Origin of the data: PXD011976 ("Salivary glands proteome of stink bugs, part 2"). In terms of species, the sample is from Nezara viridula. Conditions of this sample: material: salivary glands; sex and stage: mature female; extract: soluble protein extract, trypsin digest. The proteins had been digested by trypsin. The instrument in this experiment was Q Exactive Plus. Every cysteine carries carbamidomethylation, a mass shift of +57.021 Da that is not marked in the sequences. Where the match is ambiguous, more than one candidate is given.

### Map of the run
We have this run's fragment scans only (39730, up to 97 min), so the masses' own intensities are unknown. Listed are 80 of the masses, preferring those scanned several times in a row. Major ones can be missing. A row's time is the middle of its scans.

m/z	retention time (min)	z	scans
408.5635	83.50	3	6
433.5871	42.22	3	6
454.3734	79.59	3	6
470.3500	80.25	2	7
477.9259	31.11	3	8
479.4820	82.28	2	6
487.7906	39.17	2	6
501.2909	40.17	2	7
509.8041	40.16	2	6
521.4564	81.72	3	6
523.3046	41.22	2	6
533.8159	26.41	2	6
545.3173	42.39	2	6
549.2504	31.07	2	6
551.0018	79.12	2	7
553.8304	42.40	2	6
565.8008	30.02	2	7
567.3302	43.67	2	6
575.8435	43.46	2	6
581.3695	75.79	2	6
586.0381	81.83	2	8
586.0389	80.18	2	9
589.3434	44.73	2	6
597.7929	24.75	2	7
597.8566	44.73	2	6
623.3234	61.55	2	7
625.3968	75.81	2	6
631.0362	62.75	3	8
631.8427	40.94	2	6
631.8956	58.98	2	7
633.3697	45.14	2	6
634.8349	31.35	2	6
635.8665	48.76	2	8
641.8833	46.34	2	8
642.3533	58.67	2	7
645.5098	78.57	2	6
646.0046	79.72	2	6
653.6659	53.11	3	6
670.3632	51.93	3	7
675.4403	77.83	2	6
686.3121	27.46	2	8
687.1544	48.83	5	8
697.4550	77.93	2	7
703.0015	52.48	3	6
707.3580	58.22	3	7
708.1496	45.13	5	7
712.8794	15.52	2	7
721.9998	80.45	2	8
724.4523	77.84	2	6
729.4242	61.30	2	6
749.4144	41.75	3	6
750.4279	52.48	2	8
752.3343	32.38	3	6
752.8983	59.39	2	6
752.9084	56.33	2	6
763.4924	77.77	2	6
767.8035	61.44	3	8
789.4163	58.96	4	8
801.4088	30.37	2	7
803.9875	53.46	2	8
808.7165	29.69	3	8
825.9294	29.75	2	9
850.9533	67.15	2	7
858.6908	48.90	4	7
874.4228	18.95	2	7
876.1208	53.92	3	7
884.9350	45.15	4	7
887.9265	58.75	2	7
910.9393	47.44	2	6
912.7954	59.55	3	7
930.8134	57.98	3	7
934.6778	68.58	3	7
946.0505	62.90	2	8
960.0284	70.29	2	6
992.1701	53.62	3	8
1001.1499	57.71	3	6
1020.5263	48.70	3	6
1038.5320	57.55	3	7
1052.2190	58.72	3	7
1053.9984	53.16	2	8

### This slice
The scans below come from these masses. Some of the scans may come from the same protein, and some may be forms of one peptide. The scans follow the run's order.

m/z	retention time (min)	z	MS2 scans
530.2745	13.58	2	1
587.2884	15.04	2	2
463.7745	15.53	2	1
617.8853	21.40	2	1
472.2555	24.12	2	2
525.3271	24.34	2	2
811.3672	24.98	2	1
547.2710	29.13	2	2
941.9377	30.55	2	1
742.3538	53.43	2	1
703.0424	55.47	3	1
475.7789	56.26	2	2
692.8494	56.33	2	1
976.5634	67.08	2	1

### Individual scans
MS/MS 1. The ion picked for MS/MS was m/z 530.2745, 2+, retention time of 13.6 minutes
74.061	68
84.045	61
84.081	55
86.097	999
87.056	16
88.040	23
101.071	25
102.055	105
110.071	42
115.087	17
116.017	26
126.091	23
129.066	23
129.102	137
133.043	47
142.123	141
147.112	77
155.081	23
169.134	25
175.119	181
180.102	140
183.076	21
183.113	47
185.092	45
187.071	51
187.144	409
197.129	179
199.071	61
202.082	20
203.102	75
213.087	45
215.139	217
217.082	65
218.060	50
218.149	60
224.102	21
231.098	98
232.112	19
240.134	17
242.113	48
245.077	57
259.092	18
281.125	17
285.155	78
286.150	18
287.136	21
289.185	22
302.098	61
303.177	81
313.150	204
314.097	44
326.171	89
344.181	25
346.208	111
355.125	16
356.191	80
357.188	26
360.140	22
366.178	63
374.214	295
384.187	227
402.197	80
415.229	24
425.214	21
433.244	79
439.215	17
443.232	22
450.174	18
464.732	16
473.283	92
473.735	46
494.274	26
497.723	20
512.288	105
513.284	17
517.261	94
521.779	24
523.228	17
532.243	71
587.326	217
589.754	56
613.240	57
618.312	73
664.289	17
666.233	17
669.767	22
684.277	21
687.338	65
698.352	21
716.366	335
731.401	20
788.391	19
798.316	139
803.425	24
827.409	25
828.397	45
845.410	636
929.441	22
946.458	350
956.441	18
Call: ITEENVAQR
Match confidence: confident, 99%
Protein: Alpha-mannosidase (NEZAVI_LOCUS7866, A0A9P0HA20)
Peak labels: 74.061 = Imm-T, 84.045 = Imm-E-H2O, 86.097 = Imm-L/I, 87.056 = Imm-N, 101.071 = Imm-Q, 102.055 = Imm-E, 175.119 = y1, 187.144 = a2, 197.129 = b2-H2O, 203.102 = int(TE-CO), 213.087 = int(TE-H2O), 215.139 = b2, 231.098 = int(TE), 259.092 = int(EE), 285.155 = int(NVA), 286.150 = y2-NH3, 303.177 = y2, 326.171 = b3-H2O, 344.181 = b3, 357.188 = y3-NH3, 360.140 = int(TEE), 374.214 = y3, 464.732 = y8-H2O 2+, 473.283 = y4, 473.735 = y8 2+, 587.326 = y5, 698.352 = y6-H2O, 716.366 = y6, 845.410 = y7, 946.458 = y8

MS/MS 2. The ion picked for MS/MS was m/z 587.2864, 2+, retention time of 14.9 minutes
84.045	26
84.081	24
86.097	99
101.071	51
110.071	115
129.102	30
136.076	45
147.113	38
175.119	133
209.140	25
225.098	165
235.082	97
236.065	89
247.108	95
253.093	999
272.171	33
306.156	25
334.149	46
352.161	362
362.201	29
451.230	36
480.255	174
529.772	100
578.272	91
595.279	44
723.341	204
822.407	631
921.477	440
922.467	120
Call: DHVVQDYAAR
Match confidence: confident, 99%
Protein: Alpha-mannosidase (NEZAVI_LOCUS7866, A0A9P0HA20)
Peak labels: 84.045 = Imm-Q-NH3, 101.071 = Imm-Q, 110.071 = Imm-H, 136.076 = Imm-Y, 175.119 = y1, 225.098 = a2, 235.082 = b2-H2O, 253.093 = b2, 334.149 = b3-H2O, 352.161 = b3, 451.230 = b4, 480.255 = y4, 529.772 = y9 2+, 595.279 = y5, 723.341 = y6, 822.407 = y7, 921.477 = y8

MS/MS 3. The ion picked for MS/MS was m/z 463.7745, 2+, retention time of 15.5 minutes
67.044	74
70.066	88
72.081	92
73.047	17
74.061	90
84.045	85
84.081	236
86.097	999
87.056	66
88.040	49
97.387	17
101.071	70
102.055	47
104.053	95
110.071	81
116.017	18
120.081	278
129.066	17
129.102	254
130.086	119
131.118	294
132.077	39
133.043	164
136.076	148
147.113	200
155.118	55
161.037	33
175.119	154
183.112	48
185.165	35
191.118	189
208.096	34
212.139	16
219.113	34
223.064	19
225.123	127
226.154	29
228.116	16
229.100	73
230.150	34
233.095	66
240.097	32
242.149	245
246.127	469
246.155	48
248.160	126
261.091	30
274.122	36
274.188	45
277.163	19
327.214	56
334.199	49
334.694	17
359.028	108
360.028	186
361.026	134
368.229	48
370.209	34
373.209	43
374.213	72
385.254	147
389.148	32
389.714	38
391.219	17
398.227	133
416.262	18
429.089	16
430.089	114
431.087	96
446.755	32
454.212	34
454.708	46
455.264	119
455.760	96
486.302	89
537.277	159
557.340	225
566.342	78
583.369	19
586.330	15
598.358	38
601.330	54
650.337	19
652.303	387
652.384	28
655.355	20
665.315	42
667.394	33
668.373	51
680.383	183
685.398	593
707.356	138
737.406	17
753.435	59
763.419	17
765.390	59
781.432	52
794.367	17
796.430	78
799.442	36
Call: LQQATPIR
Match confidence: confident, 99%
Protein: tRNA pseudouridine(55) synthase (NEZAVI_LOCUS8960, A0A9P0HCM6)
Peak labels: 70.066 = Imm-P, 74.061 = Imm-T, 84.045 = Imm-Q-NH3, 86.097 = Imm-L/I, 101.071 = Imm-Q, 175.119 = y1, 225.123 = b2-NH3, 242.149 = b2, 334.199 = y6-H2O 2+, 368.229 = y3-NH3, 370.209 = b3, 385.254 = y3, 398.227 = y7-H2O 2+, 455.264 = precursor-NH3 2+, 486.302 = y4, 557.340 = y5, 667.394 = y6-H2O, 668.373 = y6-NH3, 685.398 = y6, 796.430 = y7-NH3

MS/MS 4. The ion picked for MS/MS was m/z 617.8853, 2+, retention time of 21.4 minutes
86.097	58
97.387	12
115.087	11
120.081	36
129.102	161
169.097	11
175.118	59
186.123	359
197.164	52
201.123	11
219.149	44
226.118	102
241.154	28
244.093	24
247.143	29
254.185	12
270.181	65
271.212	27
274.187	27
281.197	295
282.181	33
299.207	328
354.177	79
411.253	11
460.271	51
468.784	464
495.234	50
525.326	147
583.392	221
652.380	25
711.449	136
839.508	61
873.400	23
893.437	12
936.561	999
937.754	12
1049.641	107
Call: GKLPQQPVIVR
Match confidence: confident, 99%
Protein: Large ribosomal subunit protein uL15 (NEZAVI_LOCUS14176, A0A9P0MV49)
Peak labels: 86.097 = Imm-L/I, 169.097 = b2-NH3, 175.118 = y1, 186.123 = b2, 226.118 = int(PQ), 271.212 = a3, 274.187 = y2, 281.197 = b3-H2O, 282.181 = b3-NH3, 299.207 = b3, 354.177 = int(PQQ), 460.271 = y8-NH3 2+, 468.784 = y8 2+, 525.326 = y9 2+, 583.392 = y5, 652.380 = b6, 711.449 = y6, 839.508 = y7, 936.561 = y8, 1049.641 = y9

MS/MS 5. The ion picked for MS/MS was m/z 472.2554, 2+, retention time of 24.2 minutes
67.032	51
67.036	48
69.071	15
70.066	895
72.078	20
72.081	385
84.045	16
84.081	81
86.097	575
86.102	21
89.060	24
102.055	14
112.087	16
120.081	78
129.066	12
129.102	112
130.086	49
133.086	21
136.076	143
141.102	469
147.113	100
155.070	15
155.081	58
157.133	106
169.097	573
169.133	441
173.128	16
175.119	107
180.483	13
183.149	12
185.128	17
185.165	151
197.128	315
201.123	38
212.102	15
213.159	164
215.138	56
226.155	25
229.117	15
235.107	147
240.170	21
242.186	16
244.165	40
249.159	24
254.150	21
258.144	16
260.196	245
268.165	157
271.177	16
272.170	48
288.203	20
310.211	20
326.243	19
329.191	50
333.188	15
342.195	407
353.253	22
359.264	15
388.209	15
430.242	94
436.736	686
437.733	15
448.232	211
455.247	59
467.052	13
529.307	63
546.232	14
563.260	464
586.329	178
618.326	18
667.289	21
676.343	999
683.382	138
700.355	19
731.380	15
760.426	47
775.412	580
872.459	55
Call: APVIDCIR
Match confidence: confident, 99%
Protein: Large ribosomal subunit protein uL15 (NEZAVI_LOCUS14176, A0A9P0MV49)
Peak labels: 70.066 = Imm-P, 72.081 = Imm-V, 86.097 = Imm-L/I, 112.087 = Imm-R-NH3, 141.102 = a2, 169.097 = b2, 169.133 = int(PV-CO), 175.119 = y1, 185.165 = int(VI-CO), 197.128 = int(PV), 201.123 = int(ID-CO), 213.159 = int(VI), 229.117 = int(ID), 240.170 = a3, 268.165 = b3, 271.177 = y2-NH3, 288.203 = y2, 310.211 = int(PVI), 388.209 = y6 2+, 436.736 = y7 2+, 448.232 = y3, 546.232 = y4-NH3, 563.260 = y4, 676.343 = y5, 775.412 = y6, 872.459 = y7
Apparently also in the isolation window: DFPGVTPGR [z=2] - 329.191 = y3, 430.242 = y4, 529.307 = y5, 586.329 = y6, 683.382 = y7

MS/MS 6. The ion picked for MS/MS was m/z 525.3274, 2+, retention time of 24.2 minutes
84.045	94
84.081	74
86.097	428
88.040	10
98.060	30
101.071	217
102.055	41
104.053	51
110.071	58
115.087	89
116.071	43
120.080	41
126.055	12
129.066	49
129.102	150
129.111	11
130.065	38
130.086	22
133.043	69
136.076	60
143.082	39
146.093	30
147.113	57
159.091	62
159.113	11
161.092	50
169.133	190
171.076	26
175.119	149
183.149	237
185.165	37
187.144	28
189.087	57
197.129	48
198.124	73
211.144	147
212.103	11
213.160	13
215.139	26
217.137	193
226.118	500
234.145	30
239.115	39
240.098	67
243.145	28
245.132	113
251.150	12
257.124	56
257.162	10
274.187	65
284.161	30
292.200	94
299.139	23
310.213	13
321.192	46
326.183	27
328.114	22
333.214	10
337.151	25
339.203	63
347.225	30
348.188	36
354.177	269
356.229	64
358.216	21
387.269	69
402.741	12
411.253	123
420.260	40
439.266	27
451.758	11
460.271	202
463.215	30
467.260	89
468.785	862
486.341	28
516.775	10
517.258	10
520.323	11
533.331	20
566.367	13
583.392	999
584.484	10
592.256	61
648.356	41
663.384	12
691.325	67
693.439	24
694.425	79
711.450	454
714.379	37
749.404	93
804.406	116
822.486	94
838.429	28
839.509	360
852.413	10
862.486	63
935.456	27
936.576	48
Relative to scan 4, this peptide measures about 185.12 Da lighter. Recurring here: scan 4's y1, y2, y5, y6, y7 and y8 2+. Moved by the same mass: that scan's b6 to 467.260 (b4 here).
Call: LPQQPVIVR
Match confidence: confident, 99%
Protein: Large ribosomal subunit protein uL15 (NEZAVI_LOCUS14176, A0A9P0MV49)
Peak labels: 84.045 = Imm-Q-NH3, 86.097 = Imm-L/I, 101.071 = Imm-Q, 169.133 = int(PV-CO), 175.119 = y1, 183.149 = a2, 185.165 = int(VI-CO), 197.129 = int(PV), 198.124 = int(PQ-CO), 211.144 = b2, 213.160 = int(VI), 226.118 = int(PQ), 257.124 = int(QQ), 257.162 = y2-NH3, 274.187 = y2, 292.200 = y5 2+, 310.213 = int(PVI), 321.192 = b3-H2O, 339.203 = b3, 354.177 = int(PQQ), 356.229 = y6 2+, 387.269 = y3, 420.260 = y7 2+, 439.266 = a4, 460.271 = y8-NH3 2+, 467.260 = b4, 468.785 = y8 2+, 486.341 = y4, 566.367 = y5-NH3, 583.392 = y5, 663.384 = b6, 694.425 = y6-NH3, 711.450 = y6, 822.486 = y7-NH3, 839.509 = y7

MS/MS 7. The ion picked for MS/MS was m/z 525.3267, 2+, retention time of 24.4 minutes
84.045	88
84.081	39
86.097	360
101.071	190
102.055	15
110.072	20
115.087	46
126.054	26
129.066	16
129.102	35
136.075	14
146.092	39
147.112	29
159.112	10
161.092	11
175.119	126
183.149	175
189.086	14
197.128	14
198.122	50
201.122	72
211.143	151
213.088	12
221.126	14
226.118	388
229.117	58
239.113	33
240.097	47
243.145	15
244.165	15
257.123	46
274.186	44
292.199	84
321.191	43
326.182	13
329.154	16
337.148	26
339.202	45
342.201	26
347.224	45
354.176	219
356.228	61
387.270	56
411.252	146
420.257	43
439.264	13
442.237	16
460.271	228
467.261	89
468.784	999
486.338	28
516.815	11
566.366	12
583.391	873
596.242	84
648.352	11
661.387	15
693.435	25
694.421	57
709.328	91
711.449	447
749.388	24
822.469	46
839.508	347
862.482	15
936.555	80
The same precursor as scan 6 and at about the same time. Shared peaks include scan 6's y4, y5, y5 2+, y6, y6 2+, y7, y7 2+ and y8 2+.
Call: LPQQPVIVR
Match confidence: confident, 99%
Protein: Large ribosomal subunit protein uL15 (NEZAVI_LOCUS14176, A0A9P0MV49)
Peak labels: 84.045 = Imm-Q-NH3, 86.097 = Imm-L/I, 101.071 = Imm-Q, 175.119 = y1, 183.149 = a2, 197.128 = int(PV), 198.122 = int(PQ-CO), 211.143 = b2, 226.118 = int(PQ), 257.123 = int(QQ), 274.186 = y2, 292.199 = y5 2+, 321.191 = b3-H2O, 339.202 = b3, 354.176 = int(PQQ), 356.228 = y6 2+, 387.270 = y3, 420.257 = y7 2+, 439.264 = a4, 460.271 = y8-NH3 2+, 467.261 = b4, 468.784 = y8 2+, 486.338 = y4, 516.815 = precursor-NH3 2+, 566.366 = y5-NH3, 583.391 = y5, 694.421 = y6-NH3, 711.449 = y6, 839.508 = y7, 936.555 = y8

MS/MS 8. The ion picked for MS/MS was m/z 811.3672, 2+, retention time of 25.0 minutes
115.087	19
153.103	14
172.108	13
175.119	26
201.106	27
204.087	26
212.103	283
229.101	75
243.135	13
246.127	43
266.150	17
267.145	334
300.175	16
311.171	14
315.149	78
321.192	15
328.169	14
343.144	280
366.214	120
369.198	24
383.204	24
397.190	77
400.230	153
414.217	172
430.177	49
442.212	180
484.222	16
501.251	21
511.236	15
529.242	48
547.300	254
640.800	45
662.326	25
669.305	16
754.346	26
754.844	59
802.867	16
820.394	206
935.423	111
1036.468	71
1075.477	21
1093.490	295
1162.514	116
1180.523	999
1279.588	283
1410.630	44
Call: GGPMVSGTDGTDFPQR
Match confidence: confident, 99%
Protein: Uncharacterized protein (NEZAVI_LOCUS11023, A0A9P0HHI1)
Peak labels: 175.119 = y1, 201.106 = int(PM-CO), 212.103 = b3, 229.101 = int(PM), 315.149 = a4, 328.169 = int(PMV), 343.144 = b4, 383.204 = y3-NH3, 400.230 = y3, 414.217 = a5, 442.212 = b5, 501.251 = a6, 511.236 = b6-H2O, 529.242 = b6, 547.300 = y4, 662.326 = y5, 669.305 = b8-H2O, 754.346 = y14 2+, 820.394 = y7, 935.423 = y8, 1036.468 = y9, 1075.477 = y10-H2O, 1093.490 = y10, 1162.514 = y11-H2O, 1180.523 = y11, 1279.588 = y12, 1410.630 = y13

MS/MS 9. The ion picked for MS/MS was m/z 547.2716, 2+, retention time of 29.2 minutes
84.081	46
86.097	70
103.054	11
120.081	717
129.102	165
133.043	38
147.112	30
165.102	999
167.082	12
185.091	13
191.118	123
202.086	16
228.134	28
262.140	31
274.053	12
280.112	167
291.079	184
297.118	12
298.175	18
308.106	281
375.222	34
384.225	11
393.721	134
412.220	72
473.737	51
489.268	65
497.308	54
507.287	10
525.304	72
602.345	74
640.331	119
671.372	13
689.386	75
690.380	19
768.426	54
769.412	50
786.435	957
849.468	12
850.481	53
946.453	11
Call: FCPSLNLDK
Match confidence: confident, 99%
Protein: Large ribosomal subunit protein uL15 (NEZAVI_LOCUS14176, A0A9P0MV49)
Peak labels: 84.081 = Imm-K-NH3, 86.097 = Imm-L/I, 120.081 = Imm-F, 129.102 = y1-H2O, 133.043 = Imm-C(cam), 147.112 = y1, 167.082 = int(PS-H2O), 185.091 = int(PS), 228.134 = int(LN), 262.140 = y2, 280.112 = a2, 298.175 = int(PSL), 308.106 = b2, 375.222 = y3, 393.721 = y7 2+, 412.220 = int(PSLN), 473.737 = y8 2+, 489.268 = y4, 525.304 = int(PSLNL), 602.345 = y5, 640.331 = int(PSLNLD), 671.372 = y6-H2O, 689.386 = y6, 768.426 = y7-H2O, 769.412 = y7-NH3, 786.435 = y7, 946.453 = y8

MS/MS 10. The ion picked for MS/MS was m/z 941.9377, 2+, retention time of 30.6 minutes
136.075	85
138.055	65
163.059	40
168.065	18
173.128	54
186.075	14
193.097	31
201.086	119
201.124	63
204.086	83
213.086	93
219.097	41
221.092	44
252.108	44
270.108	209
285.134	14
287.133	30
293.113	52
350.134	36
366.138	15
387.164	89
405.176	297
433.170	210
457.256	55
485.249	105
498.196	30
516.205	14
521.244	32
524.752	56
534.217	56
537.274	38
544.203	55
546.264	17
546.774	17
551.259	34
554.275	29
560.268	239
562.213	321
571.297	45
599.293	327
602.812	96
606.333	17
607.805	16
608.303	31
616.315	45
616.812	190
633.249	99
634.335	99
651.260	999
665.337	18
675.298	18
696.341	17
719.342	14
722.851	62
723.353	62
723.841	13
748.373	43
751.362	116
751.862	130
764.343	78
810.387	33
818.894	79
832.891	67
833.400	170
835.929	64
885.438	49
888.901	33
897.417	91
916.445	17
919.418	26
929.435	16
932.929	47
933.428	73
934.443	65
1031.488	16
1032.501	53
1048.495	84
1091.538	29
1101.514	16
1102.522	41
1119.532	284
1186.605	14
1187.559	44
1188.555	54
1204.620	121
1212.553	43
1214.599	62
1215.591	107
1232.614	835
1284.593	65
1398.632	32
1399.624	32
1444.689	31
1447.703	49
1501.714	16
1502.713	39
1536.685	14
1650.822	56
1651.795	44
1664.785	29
Call: unknown

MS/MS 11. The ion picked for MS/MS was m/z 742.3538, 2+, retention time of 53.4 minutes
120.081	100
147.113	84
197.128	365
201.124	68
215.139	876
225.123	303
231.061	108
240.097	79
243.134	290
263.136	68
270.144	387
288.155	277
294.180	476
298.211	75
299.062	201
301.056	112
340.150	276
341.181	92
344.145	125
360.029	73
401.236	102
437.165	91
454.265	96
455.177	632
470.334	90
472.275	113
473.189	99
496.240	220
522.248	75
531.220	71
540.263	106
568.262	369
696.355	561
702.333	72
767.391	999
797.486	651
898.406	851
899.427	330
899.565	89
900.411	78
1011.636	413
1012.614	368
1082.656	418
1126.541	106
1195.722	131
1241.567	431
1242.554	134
Call: ELDDLMASLSDFK
Match confidence: confident, 99%
Protein: LIM zinc-binding domain-containing protein (NEZAVI_LOCUS13345, A0A9P0MS03)
Peak labels: 120.081 = Imm-F, 147.113 = y1, 201.124 = int(SL), 215.139 = a2, 225.123 = b2-H2O, 231.061 = int(DD), 243.134 = b2, 270.144 = int(SLS-H2O), 288.155 = int(SLS), 294.180 = y2, 340.150 = b3-H2O, 344.145 = int(LDD), 455.177 = b4-H2O, 473.189 = b4, 496.240 = y4, 568.262 = b5-H2O, 696.355 = y6, 767.391 = y7, 1126.541 = y10, 1241.567 = y11

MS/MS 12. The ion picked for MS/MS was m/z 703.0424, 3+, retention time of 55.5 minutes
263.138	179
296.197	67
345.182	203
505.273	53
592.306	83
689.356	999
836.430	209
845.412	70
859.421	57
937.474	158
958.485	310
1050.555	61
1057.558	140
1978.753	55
Call: VPYDLAEGIVLTFPSGVSSR
Match confidence: probable, 90%
Protein: Alpha-mannosidase (NEZAVI_LOCUS7866, A0A9P0HA20)
Peak labels: 345.182 = y7 2+, 505.273 = y5, 592.306 = y6, 689.356 = y7, 836.430 = y8, 845.412 = b8, 937.474 = y9, 958.485 = b9, 1050.555 = y10, 1057.558 = b10

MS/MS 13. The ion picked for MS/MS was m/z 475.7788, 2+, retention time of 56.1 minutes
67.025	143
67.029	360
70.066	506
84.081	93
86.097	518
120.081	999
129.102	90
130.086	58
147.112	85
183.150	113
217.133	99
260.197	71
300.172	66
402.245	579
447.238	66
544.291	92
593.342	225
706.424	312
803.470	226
Call: FPLWFLK
Match confidence: confident, 99%
Protein: Large ribosomal subunit protein uL3m (NEZAVI_LOCUS7153, A0A9P0H837)
Peak labels: 70.066 = Imm-P, 84.081 = Imm-K-NH3, 86.097 = Imm-L/I, 120.081 = Imm-F, 129.102 = y1-H2O, 130.086 = y1-NH3, 147.112 = y1, 217.133 = a2, 260.197 = y2, 402.245 = y6 2+, 447.238 = int(LWF), 544.291 = b4, 593.342 = y4, 706.424 = y5, 803.470 = y6

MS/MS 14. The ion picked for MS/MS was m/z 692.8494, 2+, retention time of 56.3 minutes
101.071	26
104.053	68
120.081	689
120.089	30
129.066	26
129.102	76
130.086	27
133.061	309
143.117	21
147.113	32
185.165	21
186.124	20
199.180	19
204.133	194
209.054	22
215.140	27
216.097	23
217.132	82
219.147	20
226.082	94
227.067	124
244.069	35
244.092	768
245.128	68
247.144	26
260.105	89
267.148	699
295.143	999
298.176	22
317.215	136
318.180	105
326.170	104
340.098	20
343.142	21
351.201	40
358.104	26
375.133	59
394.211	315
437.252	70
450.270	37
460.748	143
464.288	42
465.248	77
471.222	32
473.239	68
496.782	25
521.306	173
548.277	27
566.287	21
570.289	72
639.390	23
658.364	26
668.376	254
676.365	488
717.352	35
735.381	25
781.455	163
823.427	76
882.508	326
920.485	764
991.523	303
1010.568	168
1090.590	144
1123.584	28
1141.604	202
Call: DQMQTLFGFLGK
Match confidence: confident, 99%
Protein: RRM domain-containing protein (NEZAVI_LOCUS10916, A0A9P0HHR1)
Peak labels: 101.071 = Imm-Q, 104.053 = Imm-M, 120.081 = Imm-F, 129.102 = y1-H2O, 130.086 = y1-NH3, 147.113 = y1, 186.124 = y2-H2O, 204.133 = y2, 216.097 = a2, 226.082 = b2-H2O, 227.067 = b2-NH3, 244.092 = b2, 317.215 = y3, 318.180 = int(LFG), 358.104 = b3-NH3, 375.133 = b3, 464.288 = y4, 465.248 = int(LFGF), 496.782 = y9-H2O 2+, 521.306 = y5, 668.376 = y6, 781.455 = y7, 882.508 = y8, 1010.568 = y9, 1123.584 = y10-H2O, 1141.604 = y10

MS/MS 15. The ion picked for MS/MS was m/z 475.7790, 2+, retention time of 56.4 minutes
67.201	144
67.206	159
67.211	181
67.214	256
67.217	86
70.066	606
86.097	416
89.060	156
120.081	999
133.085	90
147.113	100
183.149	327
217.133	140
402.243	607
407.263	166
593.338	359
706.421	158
The same precursor as scan 13 and at about the same time. Shared peaks include that scan's y1, y4, y5 and y6 2+.
Call: FPLWFLK
Match confidence: confident, 99%
Protein: Large ribosomal subunit protein uL3m (NEZAVI_LOCUS7153, A0A9P0H837)
Peak labels: 70.066 = Imm-P, 86.097 = Imm-L/I, 120.081 = Imm-F, 147.113 = y1, 217.133 = a2, 402.243 = y6 2+, 407.263 = y3, 593.338 = y4, 706.421 = y5

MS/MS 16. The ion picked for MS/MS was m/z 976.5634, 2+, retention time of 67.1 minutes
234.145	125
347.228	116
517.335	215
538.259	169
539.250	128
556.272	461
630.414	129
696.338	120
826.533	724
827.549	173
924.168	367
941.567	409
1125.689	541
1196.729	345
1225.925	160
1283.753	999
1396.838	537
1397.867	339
Call: EAQNLISAAIDPVIGILSK
Match confidence: probable, 90%
Protein: RRM domain-containing protein (NEZAVI_LOCUS10916, A0A9P0HHR1)
Peak labels: 234.145 = y2, 347.228 = y3, 517.335 = y5, 538.259 = b5-H2O, 539.250 = b5-NH3, 556.272 = b5, 630.414 = y6, 826.533 = y8, 941.567 = y9, 1125.689 = y11, 1196.729 = y12, 1283.753 = y13, 1396.838 = y14

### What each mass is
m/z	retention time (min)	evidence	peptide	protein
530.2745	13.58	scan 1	ITEENVAQR	Alpha-mannosidase (A0A9P0HA20)
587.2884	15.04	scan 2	DHVVQDYAAR	Alpha-mannosidase (A0A9P0HA20)
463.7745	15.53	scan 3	LQQATPIR	tRNA pseudouridine(55) synthase (A0A9P0HCM6)
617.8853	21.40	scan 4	GKLPQQPVIVR	Large ribosomal subunit protein uL15 (A0A9P0MV49)
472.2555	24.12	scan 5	APVIDCIR	Large ribosomal subunit protein uL15 (A0A9P0MV49)
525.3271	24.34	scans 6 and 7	LPQQPVIVR	Large ribosomal subunit protein uL15 (A0A9P0MV49)
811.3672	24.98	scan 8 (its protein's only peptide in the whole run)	GGPMVSGTDGTDFPQR	Uncharacterized protein (A0A9P0HHI1) (rests on one peptide)
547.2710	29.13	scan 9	FCPSLNLDK	Large ribosomal subunit protein uL15 (A0A9P0MV49)
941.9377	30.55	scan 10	unassigned	-
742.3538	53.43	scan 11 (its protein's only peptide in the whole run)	ELDDLMASLSDFK	LIM zinc-binding domain-containing protein (A0A9P0MS03) (rests on one peptide)
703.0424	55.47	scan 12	VPYDLAEGIVLTFPSGVSSR	Alpha-mannosidase (A0A9P0HA20)
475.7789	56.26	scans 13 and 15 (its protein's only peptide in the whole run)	FPLWFLK	Large ribosomal subunit protein uL3m (A0A9P0H837) (rests on one peptide)
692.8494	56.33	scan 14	DQMQTLFGFLGK	RRM domain-containing protein (A0A9P0HHR1)
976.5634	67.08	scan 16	EAQNLISAAIDPVIGILSK	RRM domain-containing protein (A0A9P0HHR1)

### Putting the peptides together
- Scans 1, 2 and 12: 3 peptides of Alpha-mannosidase (NEZAVI_LOCUS7866, A0A9P0HA20). These scans cover residues 348-356, 525-534 and 577-596 of its 1079 residues.
- Scans 4, 5, 6, 7 and 9: 4 peptides of Large ribosomal subunit protein uL15 (NEZAVI_LOCUS14176, A0A9P0MV49). These scans cover residues 82-90, 111-118 and 128-138 of its 161 residues.
- Scans 14 and 16: 2 peptides of RRM domain-containing protein (NEZAVI_LOCUS10916, A0A9P0HHR1). These scans cover residues 28-39 and 275-293 of its 622 residues.